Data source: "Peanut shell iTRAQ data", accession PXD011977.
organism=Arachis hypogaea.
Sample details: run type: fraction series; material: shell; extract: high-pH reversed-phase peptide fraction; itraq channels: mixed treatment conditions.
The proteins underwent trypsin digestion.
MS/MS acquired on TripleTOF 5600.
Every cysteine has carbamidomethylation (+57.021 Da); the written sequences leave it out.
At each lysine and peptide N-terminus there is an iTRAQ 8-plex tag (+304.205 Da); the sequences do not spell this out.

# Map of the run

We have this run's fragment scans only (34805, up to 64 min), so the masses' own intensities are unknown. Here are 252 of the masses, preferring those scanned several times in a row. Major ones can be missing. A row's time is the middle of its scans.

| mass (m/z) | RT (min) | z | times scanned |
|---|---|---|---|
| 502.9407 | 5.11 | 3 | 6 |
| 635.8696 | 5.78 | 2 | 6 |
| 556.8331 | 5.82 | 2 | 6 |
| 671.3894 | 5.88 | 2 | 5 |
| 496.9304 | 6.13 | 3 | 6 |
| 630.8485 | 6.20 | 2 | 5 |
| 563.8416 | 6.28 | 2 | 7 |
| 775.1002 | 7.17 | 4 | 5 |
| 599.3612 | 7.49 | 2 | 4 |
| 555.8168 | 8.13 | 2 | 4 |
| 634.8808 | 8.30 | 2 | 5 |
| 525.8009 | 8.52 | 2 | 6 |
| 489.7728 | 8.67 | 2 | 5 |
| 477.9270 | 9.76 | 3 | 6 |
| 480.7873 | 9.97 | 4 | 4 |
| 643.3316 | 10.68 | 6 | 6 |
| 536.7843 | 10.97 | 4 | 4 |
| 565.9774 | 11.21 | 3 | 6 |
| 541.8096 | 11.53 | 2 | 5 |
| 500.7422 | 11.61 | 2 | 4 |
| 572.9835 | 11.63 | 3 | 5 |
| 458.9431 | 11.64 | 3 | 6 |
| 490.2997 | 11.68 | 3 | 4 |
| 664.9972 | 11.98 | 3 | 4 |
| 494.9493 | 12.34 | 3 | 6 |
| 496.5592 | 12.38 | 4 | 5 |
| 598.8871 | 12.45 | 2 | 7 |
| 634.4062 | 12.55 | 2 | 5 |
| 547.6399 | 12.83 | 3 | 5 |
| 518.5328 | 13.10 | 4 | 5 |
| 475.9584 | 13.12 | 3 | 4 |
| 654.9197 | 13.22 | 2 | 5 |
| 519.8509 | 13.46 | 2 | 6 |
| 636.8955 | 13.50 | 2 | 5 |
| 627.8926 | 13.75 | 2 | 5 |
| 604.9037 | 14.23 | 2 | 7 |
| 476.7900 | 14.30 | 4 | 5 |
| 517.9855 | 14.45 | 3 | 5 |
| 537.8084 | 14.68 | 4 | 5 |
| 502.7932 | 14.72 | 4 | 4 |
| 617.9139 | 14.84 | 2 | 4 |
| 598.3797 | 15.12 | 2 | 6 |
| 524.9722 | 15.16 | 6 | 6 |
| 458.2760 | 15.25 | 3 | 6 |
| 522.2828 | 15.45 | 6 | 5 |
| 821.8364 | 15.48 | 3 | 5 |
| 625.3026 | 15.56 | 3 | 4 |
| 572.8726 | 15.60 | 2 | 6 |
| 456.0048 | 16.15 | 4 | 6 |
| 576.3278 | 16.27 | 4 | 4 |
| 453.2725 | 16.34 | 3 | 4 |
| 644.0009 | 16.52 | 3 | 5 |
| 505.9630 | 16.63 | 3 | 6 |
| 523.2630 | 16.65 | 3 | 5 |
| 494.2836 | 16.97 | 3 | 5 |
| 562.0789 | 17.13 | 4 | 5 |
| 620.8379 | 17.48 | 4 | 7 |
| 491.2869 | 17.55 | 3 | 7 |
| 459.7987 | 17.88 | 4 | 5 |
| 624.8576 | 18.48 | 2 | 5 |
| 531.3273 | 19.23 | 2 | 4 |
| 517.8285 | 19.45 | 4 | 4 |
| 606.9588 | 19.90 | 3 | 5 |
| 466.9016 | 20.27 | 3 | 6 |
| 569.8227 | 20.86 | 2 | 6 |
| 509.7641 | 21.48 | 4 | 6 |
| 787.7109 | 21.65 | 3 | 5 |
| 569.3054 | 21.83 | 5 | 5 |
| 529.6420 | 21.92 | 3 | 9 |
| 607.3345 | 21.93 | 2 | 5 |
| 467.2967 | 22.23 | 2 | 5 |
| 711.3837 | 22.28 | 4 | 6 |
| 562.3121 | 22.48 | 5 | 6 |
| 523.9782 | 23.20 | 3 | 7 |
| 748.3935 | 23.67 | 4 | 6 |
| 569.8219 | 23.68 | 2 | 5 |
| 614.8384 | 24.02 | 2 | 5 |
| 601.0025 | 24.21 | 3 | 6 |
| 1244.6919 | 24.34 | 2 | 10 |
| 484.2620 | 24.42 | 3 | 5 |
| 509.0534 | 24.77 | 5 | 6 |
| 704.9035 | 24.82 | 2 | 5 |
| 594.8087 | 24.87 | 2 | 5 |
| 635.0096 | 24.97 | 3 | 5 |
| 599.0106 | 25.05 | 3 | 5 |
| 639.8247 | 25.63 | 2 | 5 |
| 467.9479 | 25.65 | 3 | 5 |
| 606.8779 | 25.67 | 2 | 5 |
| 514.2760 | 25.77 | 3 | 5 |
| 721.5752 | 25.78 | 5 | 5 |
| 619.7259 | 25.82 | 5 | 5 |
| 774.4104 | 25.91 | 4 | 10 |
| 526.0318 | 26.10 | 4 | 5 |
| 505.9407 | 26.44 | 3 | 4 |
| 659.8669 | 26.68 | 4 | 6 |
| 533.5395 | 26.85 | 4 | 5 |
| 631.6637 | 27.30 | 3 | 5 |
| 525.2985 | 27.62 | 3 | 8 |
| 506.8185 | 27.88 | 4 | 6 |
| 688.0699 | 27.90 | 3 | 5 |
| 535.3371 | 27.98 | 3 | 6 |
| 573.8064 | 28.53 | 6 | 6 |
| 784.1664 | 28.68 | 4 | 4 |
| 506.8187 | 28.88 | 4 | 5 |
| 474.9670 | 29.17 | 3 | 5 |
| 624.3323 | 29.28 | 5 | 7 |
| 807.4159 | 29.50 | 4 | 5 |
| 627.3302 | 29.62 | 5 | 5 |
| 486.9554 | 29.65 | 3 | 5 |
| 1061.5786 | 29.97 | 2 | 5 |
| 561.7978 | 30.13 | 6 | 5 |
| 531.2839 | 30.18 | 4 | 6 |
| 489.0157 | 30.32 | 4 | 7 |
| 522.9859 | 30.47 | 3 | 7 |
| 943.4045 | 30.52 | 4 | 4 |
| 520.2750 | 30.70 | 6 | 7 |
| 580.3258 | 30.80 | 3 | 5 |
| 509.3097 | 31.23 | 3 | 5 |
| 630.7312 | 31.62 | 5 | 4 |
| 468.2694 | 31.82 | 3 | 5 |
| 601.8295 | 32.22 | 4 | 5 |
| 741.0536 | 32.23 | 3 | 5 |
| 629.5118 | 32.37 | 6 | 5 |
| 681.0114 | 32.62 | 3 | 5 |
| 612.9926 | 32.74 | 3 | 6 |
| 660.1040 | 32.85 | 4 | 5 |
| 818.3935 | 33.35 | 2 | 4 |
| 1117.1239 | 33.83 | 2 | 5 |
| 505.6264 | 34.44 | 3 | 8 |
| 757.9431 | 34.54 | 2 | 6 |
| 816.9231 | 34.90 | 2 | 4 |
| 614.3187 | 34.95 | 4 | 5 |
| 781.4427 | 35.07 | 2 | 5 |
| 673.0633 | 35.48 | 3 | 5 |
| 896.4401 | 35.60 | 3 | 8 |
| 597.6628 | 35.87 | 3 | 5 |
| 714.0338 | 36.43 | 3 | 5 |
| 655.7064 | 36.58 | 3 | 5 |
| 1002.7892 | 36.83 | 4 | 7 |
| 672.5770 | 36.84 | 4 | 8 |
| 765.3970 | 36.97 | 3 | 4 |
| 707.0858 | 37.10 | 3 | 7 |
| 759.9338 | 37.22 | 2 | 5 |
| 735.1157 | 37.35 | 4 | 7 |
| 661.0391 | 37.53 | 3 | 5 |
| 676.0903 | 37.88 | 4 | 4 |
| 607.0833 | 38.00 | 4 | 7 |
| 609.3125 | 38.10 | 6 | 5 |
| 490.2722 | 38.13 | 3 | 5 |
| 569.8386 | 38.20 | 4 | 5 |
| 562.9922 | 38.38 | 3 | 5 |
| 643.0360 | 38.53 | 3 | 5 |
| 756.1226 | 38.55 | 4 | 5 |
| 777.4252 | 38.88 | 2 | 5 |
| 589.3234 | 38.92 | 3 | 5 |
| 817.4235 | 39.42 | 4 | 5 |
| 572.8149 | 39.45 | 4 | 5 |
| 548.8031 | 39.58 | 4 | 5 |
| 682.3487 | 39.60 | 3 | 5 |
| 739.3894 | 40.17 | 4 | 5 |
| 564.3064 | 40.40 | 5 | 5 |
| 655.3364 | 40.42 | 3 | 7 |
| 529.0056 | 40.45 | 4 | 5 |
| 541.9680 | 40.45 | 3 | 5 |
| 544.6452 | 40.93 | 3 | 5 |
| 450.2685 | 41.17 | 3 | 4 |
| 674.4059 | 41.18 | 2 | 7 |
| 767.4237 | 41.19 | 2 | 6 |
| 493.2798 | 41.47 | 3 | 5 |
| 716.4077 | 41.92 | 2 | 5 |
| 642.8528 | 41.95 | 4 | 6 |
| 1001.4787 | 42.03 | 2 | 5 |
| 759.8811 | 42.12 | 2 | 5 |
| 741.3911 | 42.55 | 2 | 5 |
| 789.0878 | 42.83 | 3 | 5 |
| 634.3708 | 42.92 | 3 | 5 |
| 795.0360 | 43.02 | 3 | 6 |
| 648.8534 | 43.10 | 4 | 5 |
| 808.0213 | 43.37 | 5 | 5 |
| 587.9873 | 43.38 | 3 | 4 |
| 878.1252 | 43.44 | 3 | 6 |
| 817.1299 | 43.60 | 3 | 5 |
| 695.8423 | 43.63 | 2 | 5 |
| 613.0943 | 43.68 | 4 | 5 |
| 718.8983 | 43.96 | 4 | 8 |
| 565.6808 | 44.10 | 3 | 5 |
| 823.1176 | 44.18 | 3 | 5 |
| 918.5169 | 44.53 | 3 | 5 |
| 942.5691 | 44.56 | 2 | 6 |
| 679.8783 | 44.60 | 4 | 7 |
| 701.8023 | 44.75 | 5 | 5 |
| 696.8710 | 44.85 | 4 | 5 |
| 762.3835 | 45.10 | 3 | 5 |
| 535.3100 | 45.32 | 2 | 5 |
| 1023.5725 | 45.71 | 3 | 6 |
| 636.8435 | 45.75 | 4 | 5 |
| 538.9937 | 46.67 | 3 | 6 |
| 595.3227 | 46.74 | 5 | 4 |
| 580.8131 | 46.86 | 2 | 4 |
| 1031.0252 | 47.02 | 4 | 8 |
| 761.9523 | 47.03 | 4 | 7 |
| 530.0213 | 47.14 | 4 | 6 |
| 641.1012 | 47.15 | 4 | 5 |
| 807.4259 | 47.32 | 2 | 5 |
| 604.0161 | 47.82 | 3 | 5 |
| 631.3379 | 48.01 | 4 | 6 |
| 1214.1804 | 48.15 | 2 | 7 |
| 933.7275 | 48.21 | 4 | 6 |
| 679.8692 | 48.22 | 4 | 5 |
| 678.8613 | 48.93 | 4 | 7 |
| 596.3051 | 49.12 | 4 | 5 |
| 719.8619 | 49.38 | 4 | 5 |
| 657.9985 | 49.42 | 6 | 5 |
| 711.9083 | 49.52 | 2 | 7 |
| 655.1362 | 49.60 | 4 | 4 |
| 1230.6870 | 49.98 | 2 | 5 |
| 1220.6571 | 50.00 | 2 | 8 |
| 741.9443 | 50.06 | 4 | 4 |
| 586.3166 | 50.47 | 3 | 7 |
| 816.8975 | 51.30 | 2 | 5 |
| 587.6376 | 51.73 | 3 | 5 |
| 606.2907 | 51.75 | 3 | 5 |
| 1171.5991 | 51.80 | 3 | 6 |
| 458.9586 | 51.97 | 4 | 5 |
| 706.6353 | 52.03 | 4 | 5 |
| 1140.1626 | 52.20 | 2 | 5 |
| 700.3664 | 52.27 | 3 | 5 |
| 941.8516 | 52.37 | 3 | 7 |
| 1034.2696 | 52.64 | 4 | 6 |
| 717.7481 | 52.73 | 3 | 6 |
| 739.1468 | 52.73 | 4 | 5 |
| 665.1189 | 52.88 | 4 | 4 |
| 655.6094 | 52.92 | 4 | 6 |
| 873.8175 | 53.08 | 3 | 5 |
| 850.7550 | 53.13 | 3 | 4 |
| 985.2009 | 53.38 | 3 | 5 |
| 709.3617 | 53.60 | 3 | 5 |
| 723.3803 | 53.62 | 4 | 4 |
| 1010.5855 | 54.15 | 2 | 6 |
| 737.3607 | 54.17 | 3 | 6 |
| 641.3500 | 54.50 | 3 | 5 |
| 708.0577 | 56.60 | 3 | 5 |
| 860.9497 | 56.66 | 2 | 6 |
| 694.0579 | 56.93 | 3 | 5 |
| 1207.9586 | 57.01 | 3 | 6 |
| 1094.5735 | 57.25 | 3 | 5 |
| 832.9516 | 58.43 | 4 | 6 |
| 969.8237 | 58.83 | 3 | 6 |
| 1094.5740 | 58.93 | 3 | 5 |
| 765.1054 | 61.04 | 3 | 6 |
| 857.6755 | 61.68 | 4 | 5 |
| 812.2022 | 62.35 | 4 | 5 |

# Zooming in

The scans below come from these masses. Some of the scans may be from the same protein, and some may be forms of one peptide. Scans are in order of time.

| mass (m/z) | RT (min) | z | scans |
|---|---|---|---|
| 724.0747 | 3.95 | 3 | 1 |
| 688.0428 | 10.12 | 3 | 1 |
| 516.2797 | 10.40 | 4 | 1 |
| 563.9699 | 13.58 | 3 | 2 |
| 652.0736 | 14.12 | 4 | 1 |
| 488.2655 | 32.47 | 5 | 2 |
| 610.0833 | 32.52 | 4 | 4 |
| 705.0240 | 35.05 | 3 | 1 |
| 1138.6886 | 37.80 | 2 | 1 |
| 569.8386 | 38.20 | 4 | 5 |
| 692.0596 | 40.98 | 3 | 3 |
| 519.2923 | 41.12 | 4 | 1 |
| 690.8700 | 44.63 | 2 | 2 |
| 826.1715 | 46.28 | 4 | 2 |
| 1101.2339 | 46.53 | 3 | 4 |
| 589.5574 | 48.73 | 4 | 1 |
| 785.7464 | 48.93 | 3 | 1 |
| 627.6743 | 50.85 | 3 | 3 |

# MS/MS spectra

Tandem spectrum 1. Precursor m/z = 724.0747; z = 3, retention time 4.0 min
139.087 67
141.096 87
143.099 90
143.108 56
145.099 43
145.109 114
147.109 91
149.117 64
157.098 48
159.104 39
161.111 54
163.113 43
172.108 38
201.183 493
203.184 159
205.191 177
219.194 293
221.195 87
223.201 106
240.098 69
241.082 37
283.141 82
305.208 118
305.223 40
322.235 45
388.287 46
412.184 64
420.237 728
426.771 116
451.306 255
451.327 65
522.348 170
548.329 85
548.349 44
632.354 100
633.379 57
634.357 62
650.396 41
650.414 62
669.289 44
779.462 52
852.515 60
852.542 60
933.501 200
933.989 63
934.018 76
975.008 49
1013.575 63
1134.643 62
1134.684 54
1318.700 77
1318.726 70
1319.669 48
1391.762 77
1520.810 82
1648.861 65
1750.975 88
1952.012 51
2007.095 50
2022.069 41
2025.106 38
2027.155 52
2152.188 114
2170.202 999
Candidate: DKPGQEQEQAK
Confidence in the match: 0.99
Source protein: Protein disulfide-isomerase (Ahy_A07g033739, A0A445C9Y8)
Matched peaks: int PGQ 283.14, int PGQE 412.18, b_1 420.24, b_2 2+ 426.77, y_1 451.33, y_2 522.35, b_6 2+ 632.35, y_3-NH3 633.38, y_3 650.41, y_4 779.46, b_2 852.54, b_5 1134.68, y_9 1318.70, b_7 1391.76, b_8 1520.81, b_9 1648.86, y_10 1750.98, precursor 2170.20

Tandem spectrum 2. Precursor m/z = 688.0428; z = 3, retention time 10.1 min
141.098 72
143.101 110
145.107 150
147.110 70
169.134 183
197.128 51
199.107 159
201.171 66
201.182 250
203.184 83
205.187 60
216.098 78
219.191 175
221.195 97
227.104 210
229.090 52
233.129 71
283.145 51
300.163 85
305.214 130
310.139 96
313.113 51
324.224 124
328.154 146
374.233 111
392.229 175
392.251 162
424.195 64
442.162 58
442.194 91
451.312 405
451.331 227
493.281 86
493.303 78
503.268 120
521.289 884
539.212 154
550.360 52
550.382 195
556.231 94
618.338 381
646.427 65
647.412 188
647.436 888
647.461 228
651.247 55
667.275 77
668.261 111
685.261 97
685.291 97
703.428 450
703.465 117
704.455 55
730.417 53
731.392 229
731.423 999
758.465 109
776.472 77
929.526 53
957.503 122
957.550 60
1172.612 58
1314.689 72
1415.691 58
Candidate: SEPIPETNNEPVK
Confidence in the match: 0.99
Source protein: Protein disulfide-isomerase (Ahy_A07g033739, A0A445C9Y8)
Matched peaks: int PV-CO 169.13, int PV 197.13, int EP-CO 199.11, int TN 216.10, int EP 227.10, int NN 229.09, tag ion 305.21, y_3 2+ 324.22, b_1 392.25, int PETN 442.19, y_1 451.31, b_2-H2O 503.27, b_2 521.29, y_2 550.38, int PETNN 556.23, b_3 618.34, y_3 647.44, a_4 703.43, b_4 731.42, y_4-H2O 758.47, y_4 776.47, a_6 929.53, b_6 957.50, b_8 1172.61, y_9-NH3 1314.69, b_10 1415.69

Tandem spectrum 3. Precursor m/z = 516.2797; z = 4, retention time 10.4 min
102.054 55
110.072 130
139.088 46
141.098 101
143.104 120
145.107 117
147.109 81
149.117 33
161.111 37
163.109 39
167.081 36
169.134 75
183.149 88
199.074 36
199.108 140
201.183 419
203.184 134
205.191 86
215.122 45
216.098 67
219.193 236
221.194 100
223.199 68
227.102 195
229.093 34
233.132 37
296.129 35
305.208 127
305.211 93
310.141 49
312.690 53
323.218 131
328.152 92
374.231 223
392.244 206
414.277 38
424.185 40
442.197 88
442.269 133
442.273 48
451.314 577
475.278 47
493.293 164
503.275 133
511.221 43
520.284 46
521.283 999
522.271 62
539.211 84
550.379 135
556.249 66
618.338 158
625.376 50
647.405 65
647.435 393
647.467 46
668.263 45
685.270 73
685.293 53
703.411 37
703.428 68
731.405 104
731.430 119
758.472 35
Same neutral mass as scan 2, in a different charge state and at about the same time. Recurring here: that scan's b_1, b_2, b_3, b_4, y_1, y_2 and y_3.
Candidate: SEPIPETNNEPVK
Confidence in the match: 0.99
Source protein: Protein disulfide-isomerase (Ahy_A07g033739, A0A445C9Y8)
Matched peaks: imm(E) 102.05, tag ion 305.21, b_1 392.24, y_1 451.31, a_2 493.29, b_2-H2O 503.28, b_2 521.28, y_2 550.38, b_3 618.34, y_3 647.44, int PETNNE 685.27, a_4 703.43, b_4 731.43, y_4-H2O 758.47

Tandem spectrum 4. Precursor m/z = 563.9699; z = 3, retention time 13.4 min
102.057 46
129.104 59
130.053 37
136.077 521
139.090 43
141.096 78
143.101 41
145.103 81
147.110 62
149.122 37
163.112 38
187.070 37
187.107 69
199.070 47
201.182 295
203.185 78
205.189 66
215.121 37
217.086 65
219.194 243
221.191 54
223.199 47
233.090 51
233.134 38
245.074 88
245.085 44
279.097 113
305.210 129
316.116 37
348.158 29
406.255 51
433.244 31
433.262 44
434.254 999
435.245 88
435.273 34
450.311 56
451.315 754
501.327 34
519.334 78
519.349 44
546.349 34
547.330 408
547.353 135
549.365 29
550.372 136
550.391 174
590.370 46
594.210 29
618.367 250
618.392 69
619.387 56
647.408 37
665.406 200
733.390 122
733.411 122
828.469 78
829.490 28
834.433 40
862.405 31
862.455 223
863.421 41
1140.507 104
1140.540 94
Candidate: EIAN[+0.9840]EYDVK
Confidence in the match: 0.99
Source protein: Protein disulfide-isomerase (Ahy_A07g033739, A0A445C9Y8)
Matched peaks: imm(Y) 136.08, int AN[+0.9840] 187.07, int N[+0.9840]E 245.07, int YD 279.10, tag ion 305.21, a_1 406.26, b_1 434.25, y_1 451.32, a_2 519.35, b_2 547.33, y_2 550.39, a_3 590.37, b_3 618.37, y_3-H2O 647.41, y_3 665.41, b_4 733.41, y_4 828.47, b_5 862.46, b_7 1140.54

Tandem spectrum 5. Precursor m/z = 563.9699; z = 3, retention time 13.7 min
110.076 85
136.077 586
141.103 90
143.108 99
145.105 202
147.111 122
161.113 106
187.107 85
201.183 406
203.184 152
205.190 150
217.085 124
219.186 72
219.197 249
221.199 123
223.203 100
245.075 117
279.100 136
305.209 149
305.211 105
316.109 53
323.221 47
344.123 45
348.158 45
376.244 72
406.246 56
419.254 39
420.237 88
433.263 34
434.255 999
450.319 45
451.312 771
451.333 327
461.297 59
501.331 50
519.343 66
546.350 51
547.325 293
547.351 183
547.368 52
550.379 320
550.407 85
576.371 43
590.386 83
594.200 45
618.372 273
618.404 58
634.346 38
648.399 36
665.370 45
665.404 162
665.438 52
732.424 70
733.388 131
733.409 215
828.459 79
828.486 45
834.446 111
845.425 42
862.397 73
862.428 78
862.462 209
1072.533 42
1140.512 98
Same precursor as scan 4 and at about the same time. Shared peaks include scan 4's b_1, b_3, b_4, b_5, y_1, y_2, y_3 and y_4.
Candidate: EIAN[+0.9840]EYDVK
Confidence in the match: 0.98
Source protein: Protein disulfide-isomerase (Ahy_A07g033739, A0A445C9Y8)
Matched peaks: imm(Y) 136.08, int N[+0.9840]E 245.08, tag ion 305.21, int AN[+0.9840]E 316.11, b_1 434.26, y_1 451.31, a_2 519.34, y_2 550.38, a_3 590.39, b_3 618.37, y_3-NH3 648.40, y_3 665.40, b_4 733.41, y_4 828.49, a_5 834.45, b_5-NH3 845.43, b_5 862.46, y_6 1072.53, b_7 1140.51

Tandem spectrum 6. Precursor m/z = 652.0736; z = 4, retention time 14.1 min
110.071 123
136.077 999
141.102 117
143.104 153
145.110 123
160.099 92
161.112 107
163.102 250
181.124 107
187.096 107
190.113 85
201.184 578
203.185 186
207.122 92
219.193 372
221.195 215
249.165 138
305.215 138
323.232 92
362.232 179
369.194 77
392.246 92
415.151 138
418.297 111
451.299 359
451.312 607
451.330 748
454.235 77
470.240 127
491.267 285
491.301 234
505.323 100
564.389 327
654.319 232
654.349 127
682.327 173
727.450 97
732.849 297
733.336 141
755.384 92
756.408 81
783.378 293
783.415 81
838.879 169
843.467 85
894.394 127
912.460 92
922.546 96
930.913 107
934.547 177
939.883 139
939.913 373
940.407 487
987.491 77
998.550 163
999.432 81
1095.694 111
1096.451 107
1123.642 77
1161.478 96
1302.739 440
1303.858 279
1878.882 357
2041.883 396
Candidate: GEYEPSERPDPDSDYIK
Confidence in the match: 0.99
Source protein: Phospholipase D (plda2, Q2HWT8)
Matched peaks: imm(Y) 136.08, b_1 362.23, y_1 451.31, b_2 491.27, y_2 564.39, b_3 654.35, y_3 727.45, b_10 2+ 732.85, y_10 2+ 755.38, b_4 783.38, b_12 2+ 838.88, b_14-H2O 2+ 930.91, b_14 2+ 939.91, b_14 2+ iso1 940.41, b_15 2041.88

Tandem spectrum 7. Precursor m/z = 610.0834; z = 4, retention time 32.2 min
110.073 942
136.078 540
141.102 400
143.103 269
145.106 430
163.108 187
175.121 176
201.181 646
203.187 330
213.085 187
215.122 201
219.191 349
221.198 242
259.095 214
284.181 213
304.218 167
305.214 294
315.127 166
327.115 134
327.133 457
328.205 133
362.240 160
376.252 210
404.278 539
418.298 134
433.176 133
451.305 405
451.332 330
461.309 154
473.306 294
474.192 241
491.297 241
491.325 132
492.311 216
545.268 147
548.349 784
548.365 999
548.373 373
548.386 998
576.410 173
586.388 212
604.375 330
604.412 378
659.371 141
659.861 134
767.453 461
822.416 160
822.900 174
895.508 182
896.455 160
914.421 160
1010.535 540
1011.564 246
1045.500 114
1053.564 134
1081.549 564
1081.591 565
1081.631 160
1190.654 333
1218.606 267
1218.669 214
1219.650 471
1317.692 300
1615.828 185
Candidate: VSLYQDAHVPDNFVPK
Confidence in the match: 0.99
Source protein: Phospholipase D (plda2, Q2HWT8)
Matched peaks: imm(H) 110.07, imm(Y) 136.08, int QDA 315.13, b_1 404.28, b_2-H2O 473.31, int PDNF 474.19, y_2 548.37, a_3 576.41, b_3-H2O 586.39, b_9 2+ 659.37, b_4 767.45, b_12 2+ 822.42, b_5 895.51, b_6 1010.54, b_7 1081.59, b_9 1317.69

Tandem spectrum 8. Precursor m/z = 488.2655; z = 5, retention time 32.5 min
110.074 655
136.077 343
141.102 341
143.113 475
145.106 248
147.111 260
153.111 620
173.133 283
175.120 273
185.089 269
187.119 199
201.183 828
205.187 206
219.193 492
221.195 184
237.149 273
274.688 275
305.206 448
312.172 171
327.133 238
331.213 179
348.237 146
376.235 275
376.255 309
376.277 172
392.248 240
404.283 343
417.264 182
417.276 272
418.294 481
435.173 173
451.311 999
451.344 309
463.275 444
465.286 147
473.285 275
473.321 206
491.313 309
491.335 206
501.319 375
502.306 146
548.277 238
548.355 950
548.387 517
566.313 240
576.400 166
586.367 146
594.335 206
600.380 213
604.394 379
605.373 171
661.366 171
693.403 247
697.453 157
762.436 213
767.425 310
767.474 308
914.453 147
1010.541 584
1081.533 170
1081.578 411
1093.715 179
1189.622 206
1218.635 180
Same neutral mass as scan 7, at another charge and at about the same time. Shared peaks include scan 7's b_1, b_6 and b_7.
Candidate: VSLYQDAHVPDNFVPK
Confidence in the match: 0.99
Source protein: Phospholipase D (plda2, Q2HWT8)
Matched peaks: imm(Y) 136.08, y_2 2+ 274.69, b_1 404.28, y_1 451.31, b_2 491.31, a_3 576.40, b_3 604.39, b_6 1010.54, b_7 1081.58, b_8 1218.64

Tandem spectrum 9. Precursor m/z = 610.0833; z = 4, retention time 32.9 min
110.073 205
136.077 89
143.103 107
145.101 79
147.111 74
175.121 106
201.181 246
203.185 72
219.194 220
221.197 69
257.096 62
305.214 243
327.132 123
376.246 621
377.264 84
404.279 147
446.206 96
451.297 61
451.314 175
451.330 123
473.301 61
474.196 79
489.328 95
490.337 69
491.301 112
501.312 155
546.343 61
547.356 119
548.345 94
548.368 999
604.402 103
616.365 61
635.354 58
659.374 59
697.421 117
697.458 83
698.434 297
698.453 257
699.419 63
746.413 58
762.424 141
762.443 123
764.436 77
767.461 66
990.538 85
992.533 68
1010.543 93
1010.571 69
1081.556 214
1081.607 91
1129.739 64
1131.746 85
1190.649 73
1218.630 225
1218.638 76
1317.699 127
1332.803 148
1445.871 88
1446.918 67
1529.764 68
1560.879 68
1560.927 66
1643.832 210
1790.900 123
The same precursor as scan 7. Recurring here: scan 7's b_1, b_4, b_6, b_9 and y_2.
Candidate: VSLYQDAHVPDNFVPK
Confidence in the match: 0.99
Source protein: Phospholipase D (plda2, Q2HWT8)
Matched peaks: imm(H) 110.07, imm(Y) 136.08, tag ion 305.21, b_1 404.28, y_1 451.31, b_2-H2O 473.30, int PDNF 474.20, y_2 548.37, b_3 604.40, b_4 767.46, b_6-H2O 992.53, b_6 1010.54, b_8 1218.64, b_9 1317.70, b_11 1529.76, b_12 1643.83, b_13 1790.90
Probable second peptide in the scan: AIGSELDLSDKPVGLGVR [z=4] - y_5 501.31, b_5 762.42, b_7 990.54, y_8 1129.74, b_9 1190.65

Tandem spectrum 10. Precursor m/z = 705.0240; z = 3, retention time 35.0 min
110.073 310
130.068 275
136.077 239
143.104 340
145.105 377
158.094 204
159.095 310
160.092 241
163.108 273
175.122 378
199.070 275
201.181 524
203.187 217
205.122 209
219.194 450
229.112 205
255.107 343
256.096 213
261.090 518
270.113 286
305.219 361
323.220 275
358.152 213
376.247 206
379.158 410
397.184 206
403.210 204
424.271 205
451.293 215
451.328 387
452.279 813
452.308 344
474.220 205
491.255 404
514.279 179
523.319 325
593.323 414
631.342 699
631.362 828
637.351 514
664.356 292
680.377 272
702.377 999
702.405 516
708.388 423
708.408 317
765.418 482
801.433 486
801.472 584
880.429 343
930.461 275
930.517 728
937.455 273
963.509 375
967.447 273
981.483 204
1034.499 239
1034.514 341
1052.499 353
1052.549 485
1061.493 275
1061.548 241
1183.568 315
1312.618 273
Candidate: FANAGDTAMEVAGNTAIR
Confidence in the match: 0.99
Source protein: PPPDE domain-containing protein (Ahy_B05g073917, A0A444YXC7)
Matched peaks: y_1-NH3 158.09, y_1 175.12, b_1 452.28, b_2 523.32, y_6 631.34, b_3 637.35, y_7 702.38, b_4 708.39, b_5 765.42, y_8 801.47, b_6 880.43, y_9 930.52, b_7 981.48, b_8-H2O 1034.51, b_8 1052.55, y_10 1061.55, b_9 1183.57, b_10 1312.62

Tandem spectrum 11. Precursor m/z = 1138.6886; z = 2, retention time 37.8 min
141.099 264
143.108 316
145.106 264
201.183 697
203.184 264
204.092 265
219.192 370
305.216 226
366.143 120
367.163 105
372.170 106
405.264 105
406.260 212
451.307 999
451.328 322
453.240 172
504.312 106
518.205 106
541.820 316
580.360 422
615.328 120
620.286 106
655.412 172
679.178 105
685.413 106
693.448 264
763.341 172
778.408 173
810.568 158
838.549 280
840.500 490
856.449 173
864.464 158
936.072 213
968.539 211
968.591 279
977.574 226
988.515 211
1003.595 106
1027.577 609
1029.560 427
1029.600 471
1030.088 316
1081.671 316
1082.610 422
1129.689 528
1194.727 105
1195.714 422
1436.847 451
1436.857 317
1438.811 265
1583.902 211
Candidate: TKEDIIQFIEK
Confidence in the match: 0.99
Source protein: Protein disulfide-isomerase (Ahy_A07g033739, A0A445C9Y8)
Matched peaks: b_1 406.26, y_2 580.36, y_3 693.45, a_2 810.57, b_2 838.55, y_4 840.50, y_10 2+ 936.07, y_6 1081.67, b_4 1082.61, precursor-H2O 2+ 1129.69, y_7 1194.73, b_5 1195.71, b_7 1436.86, y_9 1438.81, b_8 1583.90

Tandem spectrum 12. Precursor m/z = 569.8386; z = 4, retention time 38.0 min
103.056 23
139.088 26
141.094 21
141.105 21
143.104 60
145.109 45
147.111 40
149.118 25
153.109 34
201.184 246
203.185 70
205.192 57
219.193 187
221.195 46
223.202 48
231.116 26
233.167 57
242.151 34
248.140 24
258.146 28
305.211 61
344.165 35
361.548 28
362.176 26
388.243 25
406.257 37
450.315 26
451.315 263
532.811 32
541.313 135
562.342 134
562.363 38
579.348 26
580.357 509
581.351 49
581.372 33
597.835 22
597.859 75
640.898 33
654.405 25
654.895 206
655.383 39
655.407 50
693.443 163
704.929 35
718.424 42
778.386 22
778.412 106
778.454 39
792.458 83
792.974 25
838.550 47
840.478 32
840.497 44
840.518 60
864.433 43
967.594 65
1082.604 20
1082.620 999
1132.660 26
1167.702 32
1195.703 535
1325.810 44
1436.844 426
The same neutral mass as scan 11, at another charge and at about the same time. The peaks in common include that scan's b_1, b_2, b_4, b_5, b_7, y_2 and y_3.
Candidate: TKEDIIQFIEK
Confidence in the match: 0.99
Source protein: Protein disulfide-isomerase (Ahy_A07g033739, A0A445C9Y8)
Matched peaks: tag ion 305.21, b_1 406.26, y_1 451.32, b_4-H2O 2+ 532.81, y_2-H2O 562.34, y_2 580.36, b_6 2+ 654.90, y_8 2+ 655.38, y_3 693.44, b_8 2+ 792.46, b_2 838.55, b_9-NH3 2+ 840.50, b_3 967.59, b_4 1082.62, a_5 1167.70, b_5 1195.70, b_7 1436.84

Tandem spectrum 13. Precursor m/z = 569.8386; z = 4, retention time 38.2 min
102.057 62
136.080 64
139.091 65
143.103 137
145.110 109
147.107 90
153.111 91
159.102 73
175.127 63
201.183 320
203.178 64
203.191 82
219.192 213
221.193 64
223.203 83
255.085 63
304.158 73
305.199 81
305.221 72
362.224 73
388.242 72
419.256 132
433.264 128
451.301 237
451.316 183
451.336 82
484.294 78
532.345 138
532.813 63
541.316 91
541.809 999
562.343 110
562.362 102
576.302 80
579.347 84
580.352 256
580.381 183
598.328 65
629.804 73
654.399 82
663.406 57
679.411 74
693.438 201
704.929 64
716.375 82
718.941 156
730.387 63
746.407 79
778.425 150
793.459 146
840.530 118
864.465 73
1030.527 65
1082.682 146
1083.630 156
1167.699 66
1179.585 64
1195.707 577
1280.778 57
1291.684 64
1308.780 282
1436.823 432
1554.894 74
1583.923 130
Same precursor as scan 12 and at about the same time. The peaks in common include that scan's b_5, b_7, y_1, y_2 and y_3.
Candidate: TKEDIIQFIEK
Confidence in the match: 0.99
Source protein: Protein disulfide-isomerase (Ahy_A07g033739, A0A445C9Y8)
Matched peaks: y_1 451.32, b_3 2+ 484.29, b_4-H2O 2+ 532.81, b_4 2+ 541.81, y_2-H2O 562.34, y_2 580.35, y_3 693.44, b_7 2+ 718.94, y_4 840.53, b_5 1195.71, b_6 1308.78, b_7 1436.82, b_8 1583.92

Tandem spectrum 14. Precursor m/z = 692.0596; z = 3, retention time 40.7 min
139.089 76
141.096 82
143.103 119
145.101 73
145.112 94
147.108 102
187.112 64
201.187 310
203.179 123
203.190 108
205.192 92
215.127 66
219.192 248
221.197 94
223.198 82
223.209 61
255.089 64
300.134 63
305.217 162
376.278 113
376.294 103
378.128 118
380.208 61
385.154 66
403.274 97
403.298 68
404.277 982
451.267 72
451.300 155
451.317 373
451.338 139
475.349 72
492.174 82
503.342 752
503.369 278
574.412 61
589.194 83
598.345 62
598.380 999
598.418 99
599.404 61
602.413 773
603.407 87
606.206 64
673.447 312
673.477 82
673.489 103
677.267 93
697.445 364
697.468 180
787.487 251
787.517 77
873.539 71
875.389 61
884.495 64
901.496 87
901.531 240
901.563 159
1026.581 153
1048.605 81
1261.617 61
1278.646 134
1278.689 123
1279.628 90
Candidate: VVVANNFDDVVFK
Confidence in the match: 0.99
Source protein: Protein disulfide-isomerase (Ahy_A07g033739, A0A445C9Y8)
Matched peaks: a_1 376.28, int FDD 378.13, b_1 404.28, y_1 451.32, a_2 475.35, b_2 503.34, a_3 574.41, y_2 598.38, b_3 602.41, b_4 673.45, y_3 697.45, b_5 787.49, a_6 873.54, b_6-NH3 884.50, b_6 901.53, y_6 1026.58, b_7 1048.61, b_9-NH3 1261.62, b_9 1278.65

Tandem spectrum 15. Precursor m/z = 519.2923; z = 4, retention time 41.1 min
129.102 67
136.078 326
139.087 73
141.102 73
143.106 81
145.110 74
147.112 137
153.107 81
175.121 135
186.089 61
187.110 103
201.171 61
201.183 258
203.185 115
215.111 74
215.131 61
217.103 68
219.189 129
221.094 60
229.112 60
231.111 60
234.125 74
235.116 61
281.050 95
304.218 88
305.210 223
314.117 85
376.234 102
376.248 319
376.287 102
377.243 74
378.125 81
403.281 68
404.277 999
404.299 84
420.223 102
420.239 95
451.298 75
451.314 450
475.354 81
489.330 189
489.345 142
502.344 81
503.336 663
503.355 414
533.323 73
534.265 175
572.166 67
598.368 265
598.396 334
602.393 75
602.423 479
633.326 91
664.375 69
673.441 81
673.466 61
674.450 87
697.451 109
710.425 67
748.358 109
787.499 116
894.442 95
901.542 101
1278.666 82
Same neutral mass as scan 14, in a different charge state and at about the same time. Shared peaks include scan 14's b_1, b_3, b_5, b_6, b_9, y_1 and y_3.
Candidate: VVVANNFDDVVFK
Confidence in the match: 0.99
Source protein: Protein disulfide-isomerase (Ahy_A07g033739, A0A445C9Y8)
Matched peaks: a_1 376.29, b_1 404.28, y_1 451.31, a_2 475.35, b_2 503.36, y_2 598.40, b_3 602.42, b_4 673.47, y_3 697.45, b_5 787.50, b_6 901.54, b_9 1278.67

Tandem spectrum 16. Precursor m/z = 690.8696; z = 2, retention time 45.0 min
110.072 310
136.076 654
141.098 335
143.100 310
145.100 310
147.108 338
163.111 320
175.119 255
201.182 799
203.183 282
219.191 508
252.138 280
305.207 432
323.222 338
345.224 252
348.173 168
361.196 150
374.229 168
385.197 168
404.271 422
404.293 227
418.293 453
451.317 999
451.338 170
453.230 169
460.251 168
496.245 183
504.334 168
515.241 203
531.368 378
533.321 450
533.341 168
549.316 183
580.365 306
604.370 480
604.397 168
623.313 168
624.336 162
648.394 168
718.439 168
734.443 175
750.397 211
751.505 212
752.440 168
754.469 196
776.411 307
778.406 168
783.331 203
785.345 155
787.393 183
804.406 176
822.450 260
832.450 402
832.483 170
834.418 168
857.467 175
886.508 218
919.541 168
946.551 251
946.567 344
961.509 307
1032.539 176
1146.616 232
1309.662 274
Candidate: IDESWTVAR
Confidence in the match: 0.35
Matched peaks: y_1 175.12, y_3 345.22, b_1 418.29, b_2 533.32

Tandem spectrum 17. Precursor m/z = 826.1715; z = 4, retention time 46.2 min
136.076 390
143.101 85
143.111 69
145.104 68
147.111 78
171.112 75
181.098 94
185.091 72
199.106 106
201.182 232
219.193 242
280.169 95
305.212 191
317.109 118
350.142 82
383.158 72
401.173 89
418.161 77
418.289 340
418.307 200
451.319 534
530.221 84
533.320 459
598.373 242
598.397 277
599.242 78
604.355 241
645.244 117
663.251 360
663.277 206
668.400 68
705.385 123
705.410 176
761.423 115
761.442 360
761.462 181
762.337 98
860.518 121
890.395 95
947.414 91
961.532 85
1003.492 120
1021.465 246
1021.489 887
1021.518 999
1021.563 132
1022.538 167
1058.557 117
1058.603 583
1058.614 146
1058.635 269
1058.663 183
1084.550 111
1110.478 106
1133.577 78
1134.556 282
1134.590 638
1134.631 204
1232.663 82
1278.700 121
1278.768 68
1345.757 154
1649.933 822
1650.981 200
Candidate: LDATSNDIPSESFDVQGYPTVYFK
Confidence in the match: 0.99
Source protein: Protein disulfide-isomerase (Ahy_A07g033739, A0A445C9Y8)
Matched peaks: imm(Y) 136.08, tag ion 305.21, int SND 317.11, b_1 418.29, y_1 451.32, b_2 533.32, y_2 598.40, b_3 604.36, b_4 705.41, y_3 761.44, y_4 860.52, b_7-H2O 1003.49, b_7 1021.52, y_6 1058.61, y_16 2+ 1084.55, b_8 1134.59, y_8 1278.70

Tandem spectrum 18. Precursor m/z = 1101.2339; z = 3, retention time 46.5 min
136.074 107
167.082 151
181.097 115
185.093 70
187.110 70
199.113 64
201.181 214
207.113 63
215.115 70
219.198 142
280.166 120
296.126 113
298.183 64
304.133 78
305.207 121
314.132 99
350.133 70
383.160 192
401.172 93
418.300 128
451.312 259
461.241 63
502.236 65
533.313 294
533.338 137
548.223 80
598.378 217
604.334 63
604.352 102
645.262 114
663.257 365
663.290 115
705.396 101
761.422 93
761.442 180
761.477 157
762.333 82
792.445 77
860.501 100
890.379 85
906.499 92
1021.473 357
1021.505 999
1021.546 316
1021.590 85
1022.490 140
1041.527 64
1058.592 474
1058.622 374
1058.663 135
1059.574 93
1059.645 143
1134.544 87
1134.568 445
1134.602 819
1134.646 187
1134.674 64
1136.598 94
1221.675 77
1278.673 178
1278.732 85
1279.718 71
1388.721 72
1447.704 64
Same neutral mass as scan 17, at another charge and at about the same time. Recurring here: that scan's b_4, b_7, b_8, y_1, y_3, y_4, y_6 and y_8.
Candidate: LDATSNDIPSESFDVQGYPTVYFK
Confidence in the match: 0.99
Source protein: Protein disulfide-isomerase (Ahy_A07g033739, A0A445C9Y8)
Matched peaks: imm(Y) 136.07, tag ion 305.21, int PSE 314.13, int SFD 350.13, b_1 418.30, y_1 451.31, b_2 533.31, y_2 598.38, b_3 604.35, int PSESFD 663.26, b_4 705.40, y_3 761.44, b_5 792.45, y_4 860.50, b_6 906.50, b_7 1021.51, y_6 1058.62, b_8 1134.60, y_7 1221.68, y_8 1278.67, y_9-H2O 1388.72, b_11 1447.70

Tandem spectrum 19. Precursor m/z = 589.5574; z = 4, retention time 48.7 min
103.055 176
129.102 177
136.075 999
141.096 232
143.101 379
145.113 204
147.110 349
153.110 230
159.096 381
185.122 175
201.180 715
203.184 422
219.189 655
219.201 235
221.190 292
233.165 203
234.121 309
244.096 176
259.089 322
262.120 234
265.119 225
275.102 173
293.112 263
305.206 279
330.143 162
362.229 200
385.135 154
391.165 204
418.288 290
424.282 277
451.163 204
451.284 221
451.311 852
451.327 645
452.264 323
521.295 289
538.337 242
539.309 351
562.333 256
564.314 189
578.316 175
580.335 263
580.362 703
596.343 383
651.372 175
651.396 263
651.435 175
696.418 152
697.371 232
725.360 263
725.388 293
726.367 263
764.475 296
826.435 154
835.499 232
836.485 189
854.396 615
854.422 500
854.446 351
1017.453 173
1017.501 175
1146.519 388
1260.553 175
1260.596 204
Candidate: FSGEEYENFIALAEK
Confidence in the match: 0.99
Source protein: Protein disulfide-isomerase (Ahy_A07g033739, A0A445C9Y8)
Matched peaks: imm(Y) 136.08, a_1 424.28, y_1 451.31, b_2-H2O 521.30, b_2 539.31, b_3-H2O 578.32, y_2 580.36, b_3 596.34, y_3 651.40, b_4 725.39, y_4 764.48, b_5 854.42, b_6 1017.50, b_7 1146.52, b_8 1260.55

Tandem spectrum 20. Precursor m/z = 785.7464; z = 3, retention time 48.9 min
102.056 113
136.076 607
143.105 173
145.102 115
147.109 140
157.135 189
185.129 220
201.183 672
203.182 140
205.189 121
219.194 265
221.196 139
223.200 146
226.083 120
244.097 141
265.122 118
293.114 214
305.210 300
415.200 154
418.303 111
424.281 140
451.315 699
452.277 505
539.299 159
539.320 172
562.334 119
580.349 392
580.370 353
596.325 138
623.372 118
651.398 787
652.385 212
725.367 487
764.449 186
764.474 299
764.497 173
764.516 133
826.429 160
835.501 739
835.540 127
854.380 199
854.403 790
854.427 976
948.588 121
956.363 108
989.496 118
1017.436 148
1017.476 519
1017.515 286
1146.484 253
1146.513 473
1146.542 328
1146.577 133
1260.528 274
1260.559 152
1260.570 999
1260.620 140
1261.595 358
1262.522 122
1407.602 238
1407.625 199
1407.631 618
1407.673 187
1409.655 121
The same neutral mass as scan 19, in a different charge state and at about the same time. Recurring here: that scan's b_2, b_5, b_7, b_8, y_1, y_2, y_3 and y_4.
Candidate: FSGEEYENFIALAEK
Confidence in the match: 0.99
Source protein: Protein disulfide-isomerase (Ahy_A07g033739, A0A445C9Y8)
Matched peaks: imm(Y) 136.08, int IA 185.13, tag ion 305.21, a_1 424.28, y_1 451.32, b_1 452.28, b_2 539.32, y_2 580.37, b_3 596.33, y_3 651.40, b_4 725.37, y_4 764.47, y_5 835.50, b_5 854.43, y_6 948.59, b_6 1017.48, b_7 1146.51, b_8 1260.57, b_9 1407.63

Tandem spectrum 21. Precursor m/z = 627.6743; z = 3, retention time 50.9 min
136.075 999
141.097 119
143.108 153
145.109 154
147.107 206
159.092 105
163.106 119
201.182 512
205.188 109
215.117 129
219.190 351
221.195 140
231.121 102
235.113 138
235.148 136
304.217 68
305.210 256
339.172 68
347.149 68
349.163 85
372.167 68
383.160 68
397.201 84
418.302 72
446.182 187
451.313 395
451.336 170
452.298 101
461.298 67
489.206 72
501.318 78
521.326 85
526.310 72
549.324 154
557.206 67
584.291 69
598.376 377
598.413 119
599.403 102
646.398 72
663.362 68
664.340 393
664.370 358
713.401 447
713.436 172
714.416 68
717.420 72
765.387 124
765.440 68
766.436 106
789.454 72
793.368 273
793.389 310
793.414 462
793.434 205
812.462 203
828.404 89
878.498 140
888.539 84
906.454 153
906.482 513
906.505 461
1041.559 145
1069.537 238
Candidate: PFDELYVDFK
Confidence in the match: 0.99
Source protein: Protein disulfide-isomerase (Ahy_A07g033739, A0A445C9Y8)
Matched peaks: imm(Y) 136.08, tag ion 305.21, y_1 451.31, a_2 521.33, b_2 549.32, y_2 598.38, b_3 664.37, y_3 713.40, b_4 793.41, y_4 812.46, b_5 906.48, b_6 1069.54

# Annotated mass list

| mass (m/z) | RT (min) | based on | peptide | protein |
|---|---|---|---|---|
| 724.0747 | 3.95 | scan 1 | DKPGQEQEQAK | Protein disulfide-isomerase (A0A445C9Y8) |
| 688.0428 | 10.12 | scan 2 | SEPIPETNNEPVK | Protein disulfide-isomerase (A0A445C9Y8) |
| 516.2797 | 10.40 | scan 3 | SEPIPETNNEPVK | Protein disulfide-isomerase (A0A445C9Y8) |
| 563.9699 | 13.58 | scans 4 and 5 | EIAN[+0.9840]EYDVK | Protein disulfide-isomerase (A0A445C9Y8) |
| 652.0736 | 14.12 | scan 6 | GEYEPSERPDPDSDYIK | plda2 |
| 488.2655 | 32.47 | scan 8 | VSLYQDAHVPDNFVPK | plda2 |
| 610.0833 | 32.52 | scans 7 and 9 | VSLYQDAHVPDNFVPK | plda2 |
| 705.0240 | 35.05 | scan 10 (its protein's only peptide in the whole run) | FANAGDTAMEVAGNTAIR | PPPDE domain-containing protein (A0A444YXC7) (rests on one peptide) |
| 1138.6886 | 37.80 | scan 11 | TKEDIIQFIEK | Protein disulfide-isomerase (A0A445C9Y8) |
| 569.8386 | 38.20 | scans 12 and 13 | TKEDIIQFIEK | Protein disulfide-isomerase (A0A445C9Y8) |
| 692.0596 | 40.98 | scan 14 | VVVANNFDDVVFK | Protein disulfide-isomerase (A0A445C9Y8) |
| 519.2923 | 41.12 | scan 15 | VVVANNFDDVVFK | Protein disulfide-isomerase (A0A445C9Y8) |
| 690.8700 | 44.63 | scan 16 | IDESWTVAR (only a guess) | - |
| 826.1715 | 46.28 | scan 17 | LDATSNDIPSESFDVQGYPTVYFK | Protein disulfide-isomerase (A0A445C9Y8) |
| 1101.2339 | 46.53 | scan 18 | LDATSNDIPSESFDVQGYPTVYFK | Protein disulfide-isomerase (A0A445C9Y8) |
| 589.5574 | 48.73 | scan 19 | FSGEEYENFIALAEK | Protein disulfide-isomerase (A0A445C9Y8) |
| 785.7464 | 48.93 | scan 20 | FSGEEYENFIALAEK | Protein disulfide-isomerase (A0A445C9Y8) |
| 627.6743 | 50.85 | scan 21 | PFDELYVDFK | Protein disulfide-isomerase (A0A445C9Y8) |

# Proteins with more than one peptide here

- Scans 1, 2, 3, 4, 5, 11, 12, 13, 14, 15, 17, 18, 19, 20 and 21: 8 peptides of Protein disulfide-isomerase (Ahy_A07g033739, A0A445C9Y8). These scans cover residues 101-109, 175-189, 222-231, 369-394, 436-459, 473-483 and 486-496 of its 509 residues.
- Scans 6, 7, 8 and 9: 2 peptides of Phospholipase D (plda2, Q2HWT8). These scans cover residues 180-195 and 630-646 of its 807 residues.